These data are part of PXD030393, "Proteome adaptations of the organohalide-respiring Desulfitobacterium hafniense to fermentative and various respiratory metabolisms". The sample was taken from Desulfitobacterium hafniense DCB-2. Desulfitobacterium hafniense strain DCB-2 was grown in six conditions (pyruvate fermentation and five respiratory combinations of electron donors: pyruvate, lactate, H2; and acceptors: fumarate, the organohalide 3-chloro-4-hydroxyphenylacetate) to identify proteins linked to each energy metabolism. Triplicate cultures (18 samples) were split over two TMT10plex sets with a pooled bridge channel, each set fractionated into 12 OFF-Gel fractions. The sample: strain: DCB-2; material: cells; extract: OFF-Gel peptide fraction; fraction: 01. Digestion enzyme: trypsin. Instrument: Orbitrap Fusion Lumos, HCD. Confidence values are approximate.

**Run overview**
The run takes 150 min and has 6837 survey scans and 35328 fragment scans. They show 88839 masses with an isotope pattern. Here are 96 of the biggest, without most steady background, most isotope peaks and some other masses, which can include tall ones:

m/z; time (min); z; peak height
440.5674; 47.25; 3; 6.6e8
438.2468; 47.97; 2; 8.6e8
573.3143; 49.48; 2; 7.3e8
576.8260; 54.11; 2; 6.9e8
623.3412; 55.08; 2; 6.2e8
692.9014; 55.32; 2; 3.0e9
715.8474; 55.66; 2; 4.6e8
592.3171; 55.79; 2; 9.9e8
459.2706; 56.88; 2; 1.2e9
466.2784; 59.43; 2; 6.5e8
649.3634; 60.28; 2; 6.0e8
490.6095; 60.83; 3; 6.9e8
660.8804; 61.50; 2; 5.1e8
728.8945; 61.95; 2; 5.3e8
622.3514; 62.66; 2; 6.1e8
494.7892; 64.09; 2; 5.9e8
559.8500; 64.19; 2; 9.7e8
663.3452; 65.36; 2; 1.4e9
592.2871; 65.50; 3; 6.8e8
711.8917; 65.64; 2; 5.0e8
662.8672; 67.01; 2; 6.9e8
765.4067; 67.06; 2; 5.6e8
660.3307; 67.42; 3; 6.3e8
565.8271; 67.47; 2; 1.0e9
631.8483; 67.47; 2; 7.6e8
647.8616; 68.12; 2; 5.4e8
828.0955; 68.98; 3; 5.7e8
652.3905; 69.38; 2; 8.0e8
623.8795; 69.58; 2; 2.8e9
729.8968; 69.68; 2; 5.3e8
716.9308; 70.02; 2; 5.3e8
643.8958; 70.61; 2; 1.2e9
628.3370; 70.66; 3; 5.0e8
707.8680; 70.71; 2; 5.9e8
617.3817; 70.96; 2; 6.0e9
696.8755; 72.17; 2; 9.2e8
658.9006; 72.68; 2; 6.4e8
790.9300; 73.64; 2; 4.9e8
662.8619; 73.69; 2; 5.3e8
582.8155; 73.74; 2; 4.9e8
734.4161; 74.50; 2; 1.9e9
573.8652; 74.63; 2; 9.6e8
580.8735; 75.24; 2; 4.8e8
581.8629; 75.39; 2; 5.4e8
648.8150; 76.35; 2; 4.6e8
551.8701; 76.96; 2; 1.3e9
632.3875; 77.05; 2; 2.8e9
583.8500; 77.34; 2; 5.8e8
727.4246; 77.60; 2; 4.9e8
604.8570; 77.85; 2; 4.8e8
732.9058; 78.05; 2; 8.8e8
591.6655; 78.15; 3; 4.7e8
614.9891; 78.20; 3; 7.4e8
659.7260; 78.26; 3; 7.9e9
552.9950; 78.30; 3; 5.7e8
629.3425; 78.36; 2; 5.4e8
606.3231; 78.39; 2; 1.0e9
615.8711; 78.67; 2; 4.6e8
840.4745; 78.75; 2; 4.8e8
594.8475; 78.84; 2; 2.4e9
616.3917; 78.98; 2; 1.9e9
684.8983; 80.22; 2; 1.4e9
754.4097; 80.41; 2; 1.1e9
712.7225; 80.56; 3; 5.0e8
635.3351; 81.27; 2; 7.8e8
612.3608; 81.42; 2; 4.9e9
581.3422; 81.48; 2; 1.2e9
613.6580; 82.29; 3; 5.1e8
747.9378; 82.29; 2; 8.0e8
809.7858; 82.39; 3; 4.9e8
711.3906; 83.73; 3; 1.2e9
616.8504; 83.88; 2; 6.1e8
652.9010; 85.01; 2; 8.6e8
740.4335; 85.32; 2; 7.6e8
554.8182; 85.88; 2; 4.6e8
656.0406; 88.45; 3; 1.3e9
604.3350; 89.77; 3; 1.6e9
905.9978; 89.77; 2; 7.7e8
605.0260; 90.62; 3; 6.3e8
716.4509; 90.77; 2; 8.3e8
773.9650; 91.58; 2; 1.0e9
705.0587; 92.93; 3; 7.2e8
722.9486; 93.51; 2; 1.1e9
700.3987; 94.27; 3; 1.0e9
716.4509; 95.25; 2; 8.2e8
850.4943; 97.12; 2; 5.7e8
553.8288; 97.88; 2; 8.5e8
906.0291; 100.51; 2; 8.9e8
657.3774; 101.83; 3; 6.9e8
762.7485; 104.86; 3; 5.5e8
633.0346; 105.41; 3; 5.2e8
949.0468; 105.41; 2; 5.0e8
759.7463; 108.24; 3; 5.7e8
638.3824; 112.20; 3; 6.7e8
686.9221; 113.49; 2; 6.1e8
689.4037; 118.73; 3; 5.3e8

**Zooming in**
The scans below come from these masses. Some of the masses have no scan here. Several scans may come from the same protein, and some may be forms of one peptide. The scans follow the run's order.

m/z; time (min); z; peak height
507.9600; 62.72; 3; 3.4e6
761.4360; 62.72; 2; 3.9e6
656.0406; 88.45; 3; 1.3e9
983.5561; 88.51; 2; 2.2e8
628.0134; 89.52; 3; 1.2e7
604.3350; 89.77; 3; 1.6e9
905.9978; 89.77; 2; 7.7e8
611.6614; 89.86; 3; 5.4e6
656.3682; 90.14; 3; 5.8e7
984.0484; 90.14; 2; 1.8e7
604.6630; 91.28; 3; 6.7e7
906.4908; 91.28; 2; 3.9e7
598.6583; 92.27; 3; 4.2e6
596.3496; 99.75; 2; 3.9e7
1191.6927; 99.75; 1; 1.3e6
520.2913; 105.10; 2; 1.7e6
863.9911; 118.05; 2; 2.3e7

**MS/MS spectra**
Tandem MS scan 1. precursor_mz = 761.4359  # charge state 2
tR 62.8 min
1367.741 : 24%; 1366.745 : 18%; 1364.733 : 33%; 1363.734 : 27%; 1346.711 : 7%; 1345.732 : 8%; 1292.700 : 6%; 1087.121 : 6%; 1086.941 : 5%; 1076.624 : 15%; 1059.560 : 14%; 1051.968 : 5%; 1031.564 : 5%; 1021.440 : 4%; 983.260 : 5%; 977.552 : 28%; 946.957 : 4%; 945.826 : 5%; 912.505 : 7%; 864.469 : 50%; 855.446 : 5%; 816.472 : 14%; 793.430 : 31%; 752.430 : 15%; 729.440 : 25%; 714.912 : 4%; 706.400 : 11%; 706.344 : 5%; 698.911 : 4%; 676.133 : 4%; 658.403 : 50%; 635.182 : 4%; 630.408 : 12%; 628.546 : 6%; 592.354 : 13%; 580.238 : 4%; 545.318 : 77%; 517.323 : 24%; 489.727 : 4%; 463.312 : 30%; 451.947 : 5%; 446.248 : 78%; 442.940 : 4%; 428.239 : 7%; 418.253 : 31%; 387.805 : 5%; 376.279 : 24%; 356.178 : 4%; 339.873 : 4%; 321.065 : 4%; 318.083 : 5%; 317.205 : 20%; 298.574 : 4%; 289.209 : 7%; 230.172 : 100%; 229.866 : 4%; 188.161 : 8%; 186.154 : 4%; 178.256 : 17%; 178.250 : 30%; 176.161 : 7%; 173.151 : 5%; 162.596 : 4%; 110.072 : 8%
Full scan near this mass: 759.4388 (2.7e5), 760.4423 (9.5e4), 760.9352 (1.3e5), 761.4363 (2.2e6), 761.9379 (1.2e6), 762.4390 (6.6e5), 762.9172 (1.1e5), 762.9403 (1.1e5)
Proposed peptide: [+229.1629]-SEVIASNESK[+229.1629]
Match confidence: 99%
Protein: Putative cell wall binding repeat 2-containing protein (Dhaf_4483, B8FWI6)
Interpreted peaks: 376.279 is y1 +K[+229.1629]; 463.312 is y2 +S; 592.354 is y3 +E; 706.400 is y4 +N; 793.430 is y5 +S; 864.469 is y6 +A; 977.552 is y7 +I; 1076.624 is y8 +V; 317.205 is b1 +[+229.1629]-S; 446.248 is b2 +E; 545.318 is b3 +V; 658.403 is b4 +I; 729.440 is b5 +A; 816.472 is b6 +S; 1059.560 is b8 +NE; 428.239 is b2-H2O; 912.505 is b7-H2O; 289.209 is a1; 418.253 is a2; 517.323 is a3; 630.408 is a4; 1031.564 is a8; 752.430 is prec-H2O²⁺; 230.172 is intact tag

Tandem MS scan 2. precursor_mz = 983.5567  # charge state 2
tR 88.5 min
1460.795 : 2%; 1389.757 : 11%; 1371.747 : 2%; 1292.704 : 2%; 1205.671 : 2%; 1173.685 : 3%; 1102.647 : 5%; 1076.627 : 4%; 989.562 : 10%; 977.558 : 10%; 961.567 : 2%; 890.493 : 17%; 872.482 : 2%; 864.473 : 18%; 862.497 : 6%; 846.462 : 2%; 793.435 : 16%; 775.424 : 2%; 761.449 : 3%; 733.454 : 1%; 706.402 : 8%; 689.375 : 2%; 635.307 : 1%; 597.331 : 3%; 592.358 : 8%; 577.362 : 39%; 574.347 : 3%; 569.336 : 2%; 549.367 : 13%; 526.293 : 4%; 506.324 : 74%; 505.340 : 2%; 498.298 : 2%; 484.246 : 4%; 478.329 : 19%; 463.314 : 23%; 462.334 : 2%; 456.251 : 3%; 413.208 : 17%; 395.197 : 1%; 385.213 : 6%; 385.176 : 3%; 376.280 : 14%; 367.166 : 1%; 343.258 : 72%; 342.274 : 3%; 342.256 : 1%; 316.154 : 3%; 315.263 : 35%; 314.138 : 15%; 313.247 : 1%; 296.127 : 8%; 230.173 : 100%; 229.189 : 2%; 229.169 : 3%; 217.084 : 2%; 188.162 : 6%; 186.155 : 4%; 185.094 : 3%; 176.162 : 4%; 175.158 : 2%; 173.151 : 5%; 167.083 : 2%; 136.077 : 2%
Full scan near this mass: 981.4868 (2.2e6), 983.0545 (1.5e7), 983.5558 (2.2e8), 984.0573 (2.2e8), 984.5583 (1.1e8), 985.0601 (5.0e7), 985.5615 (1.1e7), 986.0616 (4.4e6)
Compared with scan 1, this peptide measures about 444.24 Da heavier. Recurring here: that scan's y1, y2, y3, y4, y5, y6, y7 and y8. Shifted by that mass: scan 1's b1 to 761.449 (b5 here), b2 to 890.493 (b6 here), b3 to 989.562 (b7 here), b4 to 1102.647 (b8 here), b5 to 1173.685 (b9 here).
Proposed peptide: [+229.1629]-LYAPSEVIASNESK[+229.1629]
Match confidence: 99%
Protein: Putative cell wall binding repeat 2-containing protein (Dhaf_4483, B8FWI6)
Interpreted peaks: 376.280 is y1 +K[+229.1629]; 463.314 is y2 +S; 592.358 is y3 +E; 706.402 is y4 +N; 793.435 is y5 +S; 864.473 is y6 +A; 977.558 is y7 +I; 1076.627 is y8 +V; 1205.671 is y9 +E; 1292.704 is y10 +S; 1389.757 is y11 +P; 1460.795 is y12 +A; 343.258 is b1 +[+229.1629]-L; 506.324 is b2 +Y; 577.362 is b3 +A; 761.449 is b5 +PS; 890.493 is b6 +E; 989.562 is b7 +V; 1102.647 is b8 +I; 1173.685 is b9 +A; 574.347 is y3-H2O; 689.375 is y4-NH3; 775.424 is y5-H2O; 846.462 is y6-H2O; 1371.747 is y11-H2O; 872.482 is b6-H2O; 315.263 is a1; 478.329 is a2; 549.367 is a3; 733.454 is a5; 862.497 is a6; 961.567 is a7; 167.083 is int(PS-H2O); 185.094 is int(PS); 217.084 is int(SE); 296.127 is int(PSE-H2O); 314.138 is int(PSE); 316.154 is int(SEV); 385.176 is int(APSE); 413.208 is int(PSEV); 526.293 is int(PSEVI); 597.331 is int(PSEVIA); 136.077 is imm. Y; 230.173 is intact tag

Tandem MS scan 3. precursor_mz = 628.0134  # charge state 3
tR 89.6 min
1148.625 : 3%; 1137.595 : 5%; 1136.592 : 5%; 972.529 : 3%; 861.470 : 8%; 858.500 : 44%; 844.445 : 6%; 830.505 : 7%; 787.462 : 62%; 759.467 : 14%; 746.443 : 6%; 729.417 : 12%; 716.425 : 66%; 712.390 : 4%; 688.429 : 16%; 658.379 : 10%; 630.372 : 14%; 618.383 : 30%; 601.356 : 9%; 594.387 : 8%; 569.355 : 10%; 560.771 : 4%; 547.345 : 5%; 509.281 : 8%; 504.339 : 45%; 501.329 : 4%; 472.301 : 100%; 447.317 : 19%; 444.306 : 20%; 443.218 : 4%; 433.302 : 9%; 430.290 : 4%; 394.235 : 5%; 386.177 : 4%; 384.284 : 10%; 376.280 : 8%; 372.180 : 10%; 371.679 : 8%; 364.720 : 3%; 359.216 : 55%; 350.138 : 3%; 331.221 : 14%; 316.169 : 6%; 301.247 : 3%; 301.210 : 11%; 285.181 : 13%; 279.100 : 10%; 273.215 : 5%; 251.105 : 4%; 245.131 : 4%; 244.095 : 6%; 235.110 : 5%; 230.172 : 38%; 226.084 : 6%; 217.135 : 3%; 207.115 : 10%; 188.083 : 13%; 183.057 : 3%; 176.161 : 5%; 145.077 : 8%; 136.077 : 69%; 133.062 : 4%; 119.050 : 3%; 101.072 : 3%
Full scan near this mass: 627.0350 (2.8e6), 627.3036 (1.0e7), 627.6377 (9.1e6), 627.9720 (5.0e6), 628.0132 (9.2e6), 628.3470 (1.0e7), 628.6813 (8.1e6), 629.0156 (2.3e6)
Proposed peptide: [+229.1629]-EIPFAAYDQNGK[+229.1629]A
Match confidence: 99%
Protein: Putative cell wall binding repeat 2-containing protein (Dhaf_4483, B8FWI6)
Interpreted peaks: 447.317 is y2 +K[+229.1629]A; 504.339 is y3 +G; 618.383 is y4 +N; 746.443 is y5 +Q; 861.470 is y6 +D; 359.216 is b1 +[+229.1629]-E; 472.301 is b2 +I; 569.355 is b3 +P; 716.425 is b4 +F; 787.462 is b5 +A; 858.500 is b6 +A; 1136.592 is b8 +YD; 430.290 is y2-NH3; 601.356 is y4-NH3; 729.417 is y5-NH3; 844.445 is y6-NH3; 331.221 is a1; 444.306 is a2; 688.429 is a4; 759.467 is a5; 830.505 is a6; 207.115 is int(AY-CO); 217.135 is int(PF-CO); 235.110 is int(AY); 244.095 is int(DQ); 245.131 is int(PF); 251.105 is int(YD-CO); 279.100 is int(YD); 316.169 is int(PFA); 350.138 is int(AYD); 101.072 is imm. Q; 136.077 is imm. Y; 230.172 is intact tag; 1137.595 is b8+i

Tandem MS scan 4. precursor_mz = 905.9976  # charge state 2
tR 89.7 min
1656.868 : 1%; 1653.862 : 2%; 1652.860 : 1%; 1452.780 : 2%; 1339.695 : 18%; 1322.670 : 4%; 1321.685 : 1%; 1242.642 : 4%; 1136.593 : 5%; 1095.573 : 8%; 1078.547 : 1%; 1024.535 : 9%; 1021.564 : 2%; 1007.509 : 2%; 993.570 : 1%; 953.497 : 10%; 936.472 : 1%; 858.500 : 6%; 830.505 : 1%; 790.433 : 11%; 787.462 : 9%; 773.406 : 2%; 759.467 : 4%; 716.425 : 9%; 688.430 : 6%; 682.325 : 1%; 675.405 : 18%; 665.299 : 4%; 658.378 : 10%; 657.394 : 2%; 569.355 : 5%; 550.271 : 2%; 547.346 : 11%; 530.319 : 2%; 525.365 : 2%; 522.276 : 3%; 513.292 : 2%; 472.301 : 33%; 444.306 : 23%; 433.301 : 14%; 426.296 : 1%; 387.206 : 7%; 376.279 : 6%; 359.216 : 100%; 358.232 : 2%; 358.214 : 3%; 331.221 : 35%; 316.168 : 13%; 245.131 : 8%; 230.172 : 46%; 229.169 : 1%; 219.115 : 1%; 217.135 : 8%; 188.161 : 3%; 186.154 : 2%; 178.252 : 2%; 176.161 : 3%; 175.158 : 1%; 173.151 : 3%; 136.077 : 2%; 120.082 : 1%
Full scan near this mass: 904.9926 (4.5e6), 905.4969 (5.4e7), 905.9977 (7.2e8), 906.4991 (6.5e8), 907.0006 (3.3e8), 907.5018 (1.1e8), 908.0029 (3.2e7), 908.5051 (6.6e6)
Relative to scan 3, this peptide measures about 71.04 Da lighter. Shared peaks include scan 3's b1, b2, b3, b4, b5, b6 and b8. Moved by the same mass: scan 3's y2 to 376.279 (y1 here), y3 to 433.301 (y2 here), y4 to 547.346 (y3 here), y5 to 675.405 (y4 here), y6 to 790.433 (y5 here).
Proposed peptide: [+229.1629]-EIPFAAYDQNGK[+229.1629]
Match confidence: 99%
Protein: Putative cell wall binding repeat 2-containing protein (Dhaf_4483, B8FWI6)
Interpreted peaks: 376.279 is y1 +K[+229.1629]; 433.301 is y2 +G; 547.346 is y3 +N; 675.405 is y4 +Q; 790.433 is y5 +D; 953.497 is y6 +Y; 1024.535 is y7 +A; 1095.573 is y8 +A; 1242.642 is y9 +F; 1339.695 is y10 +P; 1452.780 is y11 +I; 359.216 is b1 +[+229.1629]-E; 472.301 is b2 +I; 569.355 is b3 +P; 716.425 is b4 +F; 787.462 is b5 +A; 858.500 is b6 +A; 1021.564 is b7 +Y; 1136.593 is b8 +D; 530.319 is y3-NH3; 657.394 is y4-H2O; 658.378 is y4-NH3; 773.406 is y5-NH3; 936.472 is y6-NH3; 1007.509 is y7-NH3; 1078.547 is y8-NH3; 1321.685 is y10-H2O; 1322.670 is y10-NH3; 331.221 is a1; 444.306 is a2; 688.430 is a4; 759.467 is a5; 830.505 is a6; 993.570 is a7; 217.135 is int(PF-CO); 219.115 is int(FA); 245.131 is int(PF); 316.168 is int(PFA); 358.214 is int(IPF); 387.206 is int(PFAA); 550.271 is int(PFAAY); 665.299 is int(PFAAYD); 120.082 is imm. F; 136.077 is imm. Y; 230.172 is intact tag

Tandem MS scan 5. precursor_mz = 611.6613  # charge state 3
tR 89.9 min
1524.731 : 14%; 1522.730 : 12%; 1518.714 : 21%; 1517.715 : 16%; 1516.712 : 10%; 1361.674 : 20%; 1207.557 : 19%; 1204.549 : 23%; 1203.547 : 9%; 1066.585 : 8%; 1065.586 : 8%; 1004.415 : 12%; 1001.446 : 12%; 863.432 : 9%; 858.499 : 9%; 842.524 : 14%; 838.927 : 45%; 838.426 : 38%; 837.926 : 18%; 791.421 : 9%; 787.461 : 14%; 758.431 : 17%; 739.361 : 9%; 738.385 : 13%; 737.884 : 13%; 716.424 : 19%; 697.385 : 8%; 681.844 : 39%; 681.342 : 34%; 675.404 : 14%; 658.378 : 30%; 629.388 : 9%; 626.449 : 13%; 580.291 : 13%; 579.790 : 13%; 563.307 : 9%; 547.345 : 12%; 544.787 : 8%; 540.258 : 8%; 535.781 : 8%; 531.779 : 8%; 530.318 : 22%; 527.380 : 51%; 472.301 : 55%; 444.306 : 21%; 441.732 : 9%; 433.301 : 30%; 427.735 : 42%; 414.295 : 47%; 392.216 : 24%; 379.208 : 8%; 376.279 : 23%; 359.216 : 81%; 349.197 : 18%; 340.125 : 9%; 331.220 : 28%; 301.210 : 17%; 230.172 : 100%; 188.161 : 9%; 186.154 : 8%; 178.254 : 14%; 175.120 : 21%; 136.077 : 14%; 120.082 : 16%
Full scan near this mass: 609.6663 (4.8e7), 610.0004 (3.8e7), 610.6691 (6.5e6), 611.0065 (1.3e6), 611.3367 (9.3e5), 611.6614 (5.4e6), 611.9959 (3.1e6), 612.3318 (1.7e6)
Relative to scan 4, this peptide measures about 21.98 Da heavier. Recurring here: that scan's b2, b4, b5, b6, y1, y2, y3 and y4. Moved by the same mass: scan 4's y10 to 1361.674.
Proposed peptide: [+229.1629]-EIPFAAYDQNGK[+229.1629], carrying a sodium ion in place of a proton (+21.982 Da) at an undetermined site
Match confidence: 90%
Protein: Putative cell wall binding repeat 2-containing protein (Dhaf_4483, B8FWI6)
Interpreted peaks: 376.279 is y1 +K[+229.1629]; 433.301 is y2 +G; 547.345 is y3 +N; 675.404 is y4 +Q; 1361.674 is y10; 681.342 is y10²⁺; 737.884 is y11²⁺ +I; 359.216 is b1 +[+229.1629]-E; 472.301 is b2 +I; 716.424 is b4 +PF; 787.461 is b5 +A; 858.499 is b6 +A; 530.318 is y3-NH3; 658.378 is y4-NH3; 331.220 is a1; 444.306 is a2; 120.082 is imm. F; 136.077 is imm. Y; 230.172 is intact tag; 681.844 is y10²⁺+i; 738.385 is y11²⁺+i

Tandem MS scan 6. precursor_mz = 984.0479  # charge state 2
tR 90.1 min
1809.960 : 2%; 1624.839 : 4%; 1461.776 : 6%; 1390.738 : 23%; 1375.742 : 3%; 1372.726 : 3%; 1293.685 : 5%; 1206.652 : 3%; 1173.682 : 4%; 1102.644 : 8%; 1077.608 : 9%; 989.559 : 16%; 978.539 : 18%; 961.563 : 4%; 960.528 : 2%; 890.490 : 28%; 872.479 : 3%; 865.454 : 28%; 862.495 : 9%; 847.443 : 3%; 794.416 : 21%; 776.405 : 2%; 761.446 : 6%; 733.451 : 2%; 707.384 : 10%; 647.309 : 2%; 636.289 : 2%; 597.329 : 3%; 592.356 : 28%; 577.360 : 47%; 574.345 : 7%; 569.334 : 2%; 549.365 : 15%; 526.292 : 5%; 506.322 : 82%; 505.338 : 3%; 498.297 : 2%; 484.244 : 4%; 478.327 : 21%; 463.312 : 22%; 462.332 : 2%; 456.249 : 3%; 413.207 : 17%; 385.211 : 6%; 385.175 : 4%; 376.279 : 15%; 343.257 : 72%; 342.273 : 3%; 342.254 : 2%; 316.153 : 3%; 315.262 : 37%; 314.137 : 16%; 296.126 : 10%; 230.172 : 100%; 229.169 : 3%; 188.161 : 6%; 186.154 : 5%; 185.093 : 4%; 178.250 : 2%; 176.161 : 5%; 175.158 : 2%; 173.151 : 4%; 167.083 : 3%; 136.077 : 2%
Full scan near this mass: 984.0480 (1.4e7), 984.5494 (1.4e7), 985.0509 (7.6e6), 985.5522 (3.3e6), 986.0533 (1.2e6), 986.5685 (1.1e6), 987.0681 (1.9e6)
Relative to scan 2, this peptide measures about 0.98 Da heavier. Shared peaks include that scan's b5, b6, b7, b8, b9, y1, y2 and y3. Shifted by that mass: scan 2's y4 to 707.384, y5 to 794.416, y6 to 865.454, y7 to 978.539, y8 to 1077.608.
Proposed peptide: [+229.1629]-LYAPSEVIASN[+0.9840]ESK[+229.1629]
Match confidence: 99%
Protein: Putative cell wall binding repeat 2-containing protein (Dhaf_4483, B8FWI6)
Interpreted peaks: 376.279 is y1 +K[+229.1629]; 463.312 is y2 +S; 592.356 is y3 +E; 707.384 is y4 +N[+0.9840]; 794.416 is y5 +S; 865.454 is y6 +A; 978.539 is y7 +I; 1077.608 is y8 +V; 1206.652 is y9 +E; 1293.685 is y10 +S; 1390.738 is y11 +P; 1461.776 is y12 +A; 1624.839 is y13 +Y; 343.257 is b1 +[+229.1629]-L; 506.322 is b2 +Y; 577.360 is b3 +A; 761.446 is b5 +PS; 890.490 is b6 +E; 989.559 is b7 +V; 1102.644 is b8 +I; 1173.682 is b9 +A; 1375.742 is b11 +SN[+0.9840]; 574.345 is y3-H2O; 776.405 is y5-H2O; 847.443 is y6-H2O; 960.528 is y7-H2O; 1372.726 is y11-H2O; 872.479 is b6-H2O; 315.262 is a1; 478.327 is a2; 549.365 is a3; 733.451 is a5; 862.495 is a6; 961.563 is a7; 167.083 is int(PS-H2O); 185.093 is int(PS); 296.126 is int(PSE-H2O); 314.137 is int(PSE); 316.153 is int(SEV); 385.175 is int(APSE); 413.207 is int(PSEV); 526.292 is int(PSEVI); 597.329 is int(PSEVIA); 136.077 is imm. Y; 230.172 is intact tag

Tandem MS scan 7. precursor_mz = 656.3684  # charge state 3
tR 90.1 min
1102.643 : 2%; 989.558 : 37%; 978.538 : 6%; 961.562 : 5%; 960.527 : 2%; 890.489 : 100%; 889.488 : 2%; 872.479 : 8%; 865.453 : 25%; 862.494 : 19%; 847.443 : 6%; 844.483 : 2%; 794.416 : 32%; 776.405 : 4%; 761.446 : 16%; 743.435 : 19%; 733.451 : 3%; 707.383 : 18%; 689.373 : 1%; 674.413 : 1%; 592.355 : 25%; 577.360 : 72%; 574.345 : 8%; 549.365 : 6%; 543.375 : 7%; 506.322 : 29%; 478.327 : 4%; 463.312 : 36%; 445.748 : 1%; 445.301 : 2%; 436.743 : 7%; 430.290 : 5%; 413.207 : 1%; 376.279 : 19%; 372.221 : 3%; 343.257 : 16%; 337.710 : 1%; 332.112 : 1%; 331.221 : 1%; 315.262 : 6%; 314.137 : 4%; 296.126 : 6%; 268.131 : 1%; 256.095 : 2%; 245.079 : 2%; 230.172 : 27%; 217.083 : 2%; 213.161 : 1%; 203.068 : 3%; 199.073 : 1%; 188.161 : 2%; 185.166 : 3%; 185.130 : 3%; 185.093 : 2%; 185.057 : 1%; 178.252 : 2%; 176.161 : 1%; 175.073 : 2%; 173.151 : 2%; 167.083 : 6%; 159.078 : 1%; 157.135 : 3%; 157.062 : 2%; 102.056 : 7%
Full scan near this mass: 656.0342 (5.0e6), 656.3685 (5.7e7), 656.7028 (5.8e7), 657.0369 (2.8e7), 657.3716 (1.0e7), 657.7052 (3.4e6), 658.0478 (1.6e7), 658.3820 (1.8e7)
Same neutral mass as scan 6, at another charge and at about the same time. Recurring here: that scan's b8, y1, y2, y3, y4, y5, y6 and y7.
Proposed peptide: [+229.1629]-LYAPSEVIASN[+0.9840]ESK[+229.1629]
Match confidence: 99%
Protein: Putative cell wall binding repeat 2-containing protein (Dhaf_4483, B8FWI6)
Interpreted peaks: 376.279 is y1 +K[+229.1629]; 463.312 is y2 +S; 592.355 is y3 +E; 707.383 is y4 +N[+0.9840]; 794.416 is y5 +S; 865.453 is y6 +A; 978.538 is y7 +I; 343.257 is b1 +[+229.1629]-L; 506.322 is b2 +Y; 577.360 is b3 +A; 674.413 is b4 +P; 761.446 is b5 +S; 890.489 is b6 +E; 989.558 is b7 +V; 1102.643 is b8 +I; 445.301 is y2-H2O; 574.345 is y3-H2O; 689.373 is y4-H2O; 776.405 is y5-H2O; 847.443 is y6-H2O; 960.527 is y7-H2O; 743.435 is b5-H2O; 872.479 is b6-H2O; 315.262 is a1; 478.327 is a2; 549.365 is a3; 733.451 is a5; 862.494 is a6; 961.562 is a7; 157.135 is int(IA-CO); 159.078 is int(AS); 167.083 is int(PS-H2O); 175.073 is int(SN[+0.9840]-CO); 185.057 is int(SN[+0.9840]-H2O); 185.093 is int(PS); 185.130 is int(IA); 185.166 is int(VI-CO); 199.073 is int(SE-H2O); 203.068 is int(SN[+0.9840]); 213.161 is int(VI); 217.083 is int(SE); 245.079 is int(N[+0.9840]E); 296.126 is int(PSE-H2O); 314.137 is int(PSE); 332.112 is int(SN[+0.9840]E); 413.207 is int(PSEV); 102.056 is imm. E; 230.172 is intact tag

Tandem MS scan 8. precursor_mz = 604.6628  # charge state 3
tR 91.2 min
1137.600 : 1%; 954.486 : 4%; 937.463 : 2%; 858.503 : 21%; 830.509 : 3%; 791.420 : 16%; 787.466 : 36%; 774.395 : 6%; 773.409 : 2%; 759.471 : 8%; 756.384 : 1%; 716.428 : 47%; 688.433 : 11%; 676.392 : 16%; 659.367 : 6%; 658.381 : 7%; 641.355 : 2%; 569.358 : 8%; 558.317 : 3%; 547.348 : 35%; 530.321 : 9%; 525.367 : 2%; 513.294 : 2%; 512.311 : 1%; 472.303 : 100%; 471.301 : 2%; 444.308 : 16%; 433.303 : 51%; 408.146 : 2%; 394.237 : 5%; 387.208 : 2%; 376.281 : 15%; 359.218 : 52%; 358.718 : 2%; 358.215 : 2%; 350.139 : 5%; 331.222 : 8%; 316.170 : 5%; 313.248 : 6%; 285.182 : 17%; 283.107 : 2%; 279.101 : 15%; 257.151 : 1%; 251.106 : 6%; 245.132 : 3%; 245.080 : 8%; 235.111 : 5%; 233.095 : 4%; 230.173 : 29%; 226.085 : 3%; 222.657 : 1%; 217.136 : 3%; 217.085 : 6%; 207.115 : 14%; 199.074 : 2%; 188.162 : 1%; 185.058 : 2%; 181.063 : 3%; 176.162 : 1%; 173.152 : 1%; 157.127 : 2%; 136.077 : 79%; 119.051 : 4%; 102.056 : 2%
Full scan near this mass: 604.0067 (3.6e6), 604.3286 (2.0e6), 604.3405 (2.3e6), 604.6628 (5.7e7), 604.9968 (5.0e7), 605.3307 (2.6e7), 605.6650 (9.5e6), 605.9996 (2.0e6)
Relative to scan 4, the neutral mass is about 0.99 Da heavier. The peaks in common include scan 4's b2, b3, b4, b5, b6, y1, y2 and y3. Moved by the same mass: scan 4's y4 to 676.392, y5 to 791.420, y6 to 954.486.
Proposed peptide: [+229.1629]-EIPFAAYDQ[+0.9840]NGK[+229.1629]
Match confidence: 95%
Protein: Putative cell wall binding repeat 2-containing protein (Dhaf_4483, B8FWI6)
Interpreted peaks: 376.281 is y1 +K[+229.1629]; 433.303 is y2 +G; 547.348 is y3 +N; 676.392 is y4 +Q[+0.9840]; 791.420 is y5 +D; 954.486 is y6 +Y; 359.218 is b1 +[+229.1629]-E; 472.303 is b2 +I; 569.358 is b3 +P; 716.428 is b4 +F; 787.466 is b5 +A; 858.503 is b6 +A; 530.321 is y3-NH3; 658.381 is y4-H2O; 659.367 is y4-NH3; 773.409 is y5-H2O; 774.395 is y5-NH3; 387.208 is y5-H2O²⁺; 937.463 is y6-NH3; 331.222 is a1; 444.308 is a2; 688.433 is a4; 759.471 is a5; 830.509 is a6; 207.115 is int(AY-CO); 217.085 is int(DQ[+0.9840]-CO); 217.136 is int(PF-CO); 235.111 is int(AY); 245.080 is int(DQ[+0.9840]); 245.132 is int(PF); 251.106 is int(YD-CO); 279.101 is int(YD); 316.170 is int(PFA); 350.139 is int(AYD); 358.215 is int(IPF); 408.146 is int(YDQ[+0.9840]); 102.056 is imm. E; 136.077 is imm. Y; 230.173 is intact tag

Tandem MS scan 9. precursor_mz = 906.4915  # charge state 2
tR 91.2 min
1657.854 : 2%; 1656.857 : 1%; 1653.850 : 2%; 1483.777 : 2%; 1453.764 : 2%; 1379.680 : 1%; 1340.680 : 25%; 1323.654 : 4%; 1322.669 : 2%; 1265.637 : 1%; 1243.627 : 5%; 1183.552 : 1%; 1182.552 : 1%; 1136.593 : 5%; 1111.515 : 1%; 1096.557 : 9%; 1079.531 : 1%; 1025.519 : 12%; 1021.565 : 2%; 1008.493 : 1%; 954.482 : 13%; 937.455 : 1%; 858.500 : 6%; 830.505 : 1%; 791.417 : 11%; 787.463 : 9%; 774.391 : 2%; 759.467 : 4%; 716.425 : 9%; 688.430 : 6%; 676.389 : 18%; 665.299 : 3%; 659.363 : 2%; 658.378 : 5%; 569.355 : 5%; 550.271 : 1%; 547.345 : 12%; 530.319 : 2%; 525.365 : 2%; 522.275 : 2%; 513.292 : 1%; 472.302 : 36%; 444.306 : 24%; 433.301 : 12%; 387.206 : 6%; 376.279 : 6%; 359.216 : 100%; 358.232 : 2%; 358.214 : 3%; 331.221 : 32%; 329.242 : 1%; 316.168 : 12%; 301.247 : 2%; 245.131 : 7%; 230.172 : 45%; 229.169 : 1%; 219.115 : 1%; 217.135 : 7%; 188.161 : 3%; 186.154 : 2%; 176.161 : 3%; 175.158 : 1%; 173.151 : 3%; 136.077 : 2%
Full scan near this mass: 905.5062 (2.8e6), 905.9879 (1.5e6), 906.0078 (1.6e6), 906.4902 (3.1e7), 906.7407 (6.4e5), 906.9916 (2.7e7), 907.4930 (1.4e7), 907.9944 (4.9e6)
Same neutral mass as scan 8, in a different charge state and at about the same time. The peaks in common include that scan's b5, b6, y1, y2, y3, y4, y5 and y6.
Proposed peptide: [+229.1629]-EIPFAAYDQ[+0.9840]NGK[+229.1629]
Match confidence: 99%
Protein: Putative cell wall binding repeat 2-containing protein (Dhaf_4483, B8FWI6)
Interpreted peaks: 376.279 is y1 +K[+229.1629]; 433.301 is y2 +G; 547.345 is y3 +N; 676.389 is y4 +Q[+0.9840]; 791.417 is y5 +D; 954.482 is y6 +Y; 1025.519 is y7 +A; 1096.557 is y8 +A; 1243.627 is y9 +F; 1340.680 is y10 +P; 1453.764 is y11 +I; 359.216 is b1 +[+229.1629]-E; 472.302 is b2 +I; 569.355 is b3 +P; 716.425 is b4 +F; 787.463 is b5 +A; 858.500 is b6 +A; 1021.565 is b7 +Y; 1136.593 is b8 +D; 1265.637 is b9 +Q[+0.9840]; 1379.680 is b10 +N; 530.319 is y3-NH3; 658.378 is y4-H2O; 659.363 is y4-NH3; 774.391 is y5-NH3; 937.455 is y6-NH3; 1008.493 is y7-NH3; 1079.531 is y8-NH3; 1322.669 is y10-H2O; 1323.654 is y10-NH3; 331.221 is a1; 444.306 is a2; 688.430 is a4; 759.467 is a5; 830.505 is a6; 217.135 is int(PF-CO); 219.115 is int(FA); 245.131 is int(PF); 316.168 is int(PFA); 358.214 is int(IPF); 387.206 is int(PFAA); 550.271 is int(PFAAY); 665.299 is int(PFAAYD); 136.077 is imm. Y; 230.172 is intact tag

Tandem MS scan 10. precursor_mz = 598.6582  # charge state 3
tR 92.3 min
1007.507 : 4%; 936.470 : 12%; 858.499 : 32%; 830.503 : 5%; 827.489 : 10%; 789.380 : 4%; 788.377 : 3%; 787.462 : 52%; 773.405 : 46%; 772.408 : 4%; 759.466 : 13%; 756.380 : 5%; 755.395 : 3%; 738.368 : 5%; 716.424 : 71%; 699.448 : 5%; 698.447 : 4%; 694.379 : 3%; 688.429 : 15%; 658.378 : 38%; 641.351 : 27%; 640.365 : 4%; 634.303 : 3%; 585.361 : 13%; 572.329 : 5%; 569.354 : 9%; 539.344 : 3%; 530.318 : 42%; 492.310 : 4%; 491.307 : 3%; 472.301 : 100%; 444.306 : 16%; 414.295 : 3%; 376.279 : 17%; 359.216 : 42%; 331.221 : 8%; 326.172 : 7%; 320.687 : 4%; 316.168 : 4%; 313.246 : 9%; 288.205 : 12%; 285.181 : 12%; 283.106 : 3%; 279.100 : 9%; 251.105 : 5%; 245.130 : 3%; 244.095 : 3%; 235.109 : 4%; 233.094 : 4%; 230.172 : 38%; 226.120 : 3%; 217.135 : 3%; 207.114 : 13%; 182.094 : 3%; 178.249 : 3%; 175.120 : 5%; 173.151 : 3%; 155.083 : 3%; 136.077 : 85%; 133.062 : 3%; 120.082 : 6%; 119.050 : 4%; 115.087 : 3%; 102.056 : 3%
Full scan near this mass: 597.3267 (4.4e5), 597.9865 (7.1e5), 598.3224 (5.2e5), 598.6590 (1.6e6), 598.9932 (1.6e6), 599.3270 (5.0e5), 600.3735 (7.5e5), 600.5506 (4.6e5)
Against scan 4, this peptide measures about 17.03 Da lighter. Shared peaks include that scan's b1, b2, b3, b4, b5, b6 and y1. Moved by the same mass: scan 4's y3 to 530.318, y4 to 658.378, y5 to 773.405, y6 to 936.470, y7 to 1007.507.
Proposed peptide: [+229.1629]-EIPFAAYDQN[-17.0265]GK[+229.1629]
Match confidence: 75%
Protein: Putative cell wall binding repeat 2-containing protein (Dhaf_4483, B8FWI6), if the peptide is right
Interpreted peaks: 376.279 is y1 +K[+229.1629]; 530.318 is y3 +N[-17.0265]G; 658.378 is y4 +Q; 773.405 is y5 +D; 936.470 is y6 +Y; 1007.507 is y7 +A; 359.216 is b1 +[+229.1629]-E; 472.301 is b2 +I; 569.354 is b3 +P; 716.424 is b4 +F; 787.462 is b5 +A; 858.499 is b6 +A; 640.365 is y4-H2O; 641.351 is y4-NH3; 755.395 is y5-H2O; 756.380 is y5-NH3; 331.221 is a1; 444.306 is a2; 688.429 is a4; 759.466 is a5; 830.503 is a6; 207.114 is int(AY-CO); 217.135 is int(PF-CO); 235.109 is int(AY); 244.095 is int(DQ); 245.130 is int(PF); 251.105 is int(YD-CO); 279.100 is int(YD); 283.106 is int(QN[-17.0265]G); 316.168 is int(PFA); 102.056 is imm. E; 120.082 is imm. F; 136.077 is imm. Y; 230.172 is intact tag

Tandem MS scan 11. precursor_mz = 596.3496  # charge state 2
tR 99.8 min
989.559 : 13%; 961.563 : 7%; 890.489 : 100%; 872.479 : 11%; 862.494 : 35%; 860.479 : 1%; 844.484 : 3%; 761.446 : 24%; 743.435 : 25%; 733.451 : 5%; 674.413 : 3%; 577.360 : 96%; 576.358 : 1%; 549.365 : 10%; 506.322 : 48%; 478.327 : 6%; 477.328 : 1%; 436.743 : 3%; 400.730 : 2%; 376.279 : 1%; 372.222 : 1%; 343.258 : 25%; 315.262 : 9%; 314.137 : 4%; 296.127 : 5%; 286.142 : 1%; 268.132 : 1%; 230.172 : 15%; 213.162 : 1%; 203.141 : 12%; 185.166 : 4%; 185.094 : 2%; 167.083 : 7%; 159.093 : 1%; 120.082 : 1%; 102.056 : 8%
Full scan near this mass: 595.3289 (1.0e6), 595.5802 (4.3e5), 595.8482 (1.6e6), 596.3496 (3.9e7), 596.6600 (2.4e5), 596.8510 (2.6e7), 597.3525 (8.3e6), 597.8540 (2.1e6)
Against scan 2, the neutral mass is about 774.41 Da lighter. The peaks in common include that scan's b1, b2, b3, b5, b6 and b7. Moved by the same mass: scan 2's y7 to 203.141 (y2 here).
Proposed peptide: [+229.1629]-LYAPSEVIA
Match confidence: 99%
Protein: Putative cell wall binding repeat 2-containing protein (Dhaf_4483, B8FWI6)
Interpreted peaks: 203.141 is y2 +IA; 343.258 is b1 +[+229.1629]-L; 506.322 is b2 +Y; 577.360 is b3 +A; 674.413 is b4 +P; 761.446 is b5 +S; 890.489 is b6 +E; 989.559 is b7 +V; 743.435 is b5-H2O; 872.479 is b6-H2O; 315.262 is a1; 478.327 is a2; 549.365 is a3; 733.451 is a5; 862.494 is a6; 961.563 is a7; 167.083 is int(PS-H2O); 185.094 is int(PS); 185.166 is int(VI-CO); 213.162 is int(VI); 296.127 is int(PSE-H2O); 314.137 is int(PSE); 102.056 is imm. E; 230.172 is intact tag

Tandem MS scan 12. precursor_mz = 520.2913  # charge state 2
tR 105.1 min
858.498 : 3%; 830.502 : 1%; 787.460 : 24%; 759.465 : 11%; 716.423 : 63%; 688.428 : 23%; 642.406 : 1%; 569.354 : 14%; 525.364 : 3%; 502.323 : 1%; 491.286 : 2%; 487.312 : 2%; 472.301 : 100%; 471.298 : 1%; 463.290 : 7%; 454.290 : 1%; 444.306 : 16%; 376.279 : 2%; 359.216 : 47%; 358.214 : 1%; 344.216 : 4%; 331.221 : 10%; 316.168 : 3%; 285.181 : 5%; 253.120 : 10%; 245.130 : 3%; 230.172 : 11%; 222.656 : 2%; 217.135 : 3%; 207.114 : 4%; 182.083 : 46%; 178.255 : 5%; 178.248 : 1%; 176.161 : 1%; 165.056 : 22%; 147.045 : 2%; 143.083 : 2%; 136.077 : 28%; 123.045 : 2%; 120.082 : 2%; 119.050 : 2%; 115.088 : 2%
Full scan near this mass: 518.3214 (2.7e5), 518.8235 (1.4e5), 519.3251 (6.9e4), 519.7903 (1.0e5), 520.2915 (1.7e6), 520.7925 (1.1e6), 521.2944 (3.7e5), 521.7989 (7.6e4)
Compared with scan 4, the neutral mass is about 771.41 Da lighter. The peaks in common include that scan's b1, b2, b3, b4, b5 and b6. Shifted by that mass: that scan's y6 to 182.083 (y1 here), y7 to 253.120 (y2 here).
Proposed peptide: [+229.1629]-EIPFAAY
Match confidence: 99%
Protein: Putative cell wall binding repeat 2-containing protein (Dhaf_4483, B8FWI6)
Interpreted peaks: 182.083 is y1 +Y; 253.120 is y2 +A; 359.216 is b1 +[+229.1629]-E; 472.301 is b2 +I; 569.354 is b3 +P; 716.423 is b4 +F; 787.460 is b5 +A; 858.498 is b6 +A; 454.290 is b2-H2O; 331.221 is a1; 444.306 is a2; 688.428 is a4; 759.465 is a5; 830.502 is a6; 115.088 is int(AA-CO); 143.083 is int(AA); 217.135 is int(PF-CO); 245.130 is int(PF); 316.168 is int(PFA); 358.214 is int(IPF); 120.082 is imm. F; 136.077 is imm. Y; 230.172 is intact tag

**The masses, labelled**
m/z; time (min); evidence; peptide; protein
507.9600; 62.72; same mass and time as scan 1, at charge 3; [+229.1629]-SEVIASNESK[+229.1629]; Putative cell wall binding repeat 2-containing protein (B8FWI6)
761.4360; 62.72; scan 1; [+229.1629]-SEVIASNESK[+229.1629]; Putative cell wall binding repeat 2-containing protein (B8FWI6)
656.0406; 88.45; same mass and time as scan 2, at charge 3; [+229.1629]-LYAPSEVIASNESK[+229.1629]; Putative cell wall binding repeat 2-containing protein (B8FWI6)
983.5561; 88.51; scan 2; [+229.1629]-LYAPSEVIASNESK[+229.1629]; Putative cell wall binding repeat 2-containing protein (B8FWI6)
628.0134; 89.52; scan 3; [+229.1629]-EIPFAAYDQNGK[+229.1629]A; Putative cell wall binding repeat 2-containing protein (B8FWI6)
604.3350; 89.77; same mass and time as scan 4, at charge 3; [+229.1629]-EIPFAAYDQNGK[+229.1629]; Putative cell wall binding repeat 2-containing protein (B8FWI6)
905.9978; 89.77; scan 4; [+229.1629]-EIPFAAYDQNGK[+229.1629]; Putative cell wall binding repeat 2-containing protein (B8FWI6)
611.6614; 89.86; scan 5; [+229.1629]-EIPFAAYDQNGK[+229.1629] and a sodium ion in place of a proton (+21.982 Da), position not fixed by the fragments; Putative cell wall binding repeat 2-containing protein (B8FWI6)
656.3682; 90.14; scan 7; [+229.1629]-LYAPSEVIASN[+0.9840]ESK[+229.1629]; Putative cell wall binding repeat 2-containing protein (B8FWI6)
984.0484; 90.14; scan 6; [+229.1629]-LYAPSEVIASN[+0.9840]ESK[+229.1629]; Putative cell wall binding repeat 2-containing protein (B8FWI6)
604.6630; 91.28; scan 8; [+229.1629]-EIPFAAYDQ[+0.9840]NGK[+229.1629]; Putative cell wall binding repeat 2-containing protein (B8FWI6)
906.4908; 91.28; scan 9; [+229.1629]-EIPFAAYDQ[+0.9840]NGK[+229.1629]; Putative cell wall binding repeat 2-containing protein (B8FWI6)
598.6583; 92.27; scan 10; [+229.1629]-EIPFAAYDQN[-17.0265]GK[+229.1629] (uncertain); Putative cell wall binding repeat 2-containing protein (B8FWI6), if the peptide is right
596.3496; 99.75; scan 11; [+229.1629]-LYAPSEVIA; Putative cell wall binding repeat 2-containing protein (B8FWI6)
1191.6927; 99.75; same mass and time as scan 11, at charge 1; [+229.1629]-LYAPSEVIA; Putative cell wall binding repeat 2-containing protein (B8FWI6)
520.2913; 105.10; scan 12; [+229.1629]-EIPFAAY; Putative cell wall binding repeat 2-containing protein (B8FWI6)
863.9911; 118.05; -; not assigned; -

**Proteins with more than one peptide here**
- Scans 1, 2, 3, 4, 5, 6, 7, 8, 9, 11 and 12: 6 peptides of Putative cell wall binding repeat 2-containing protein (Dhaf_4483, B8FWI6). These scans cover residues 631-657 of its 1135 residues. Scan 10 may belong here too.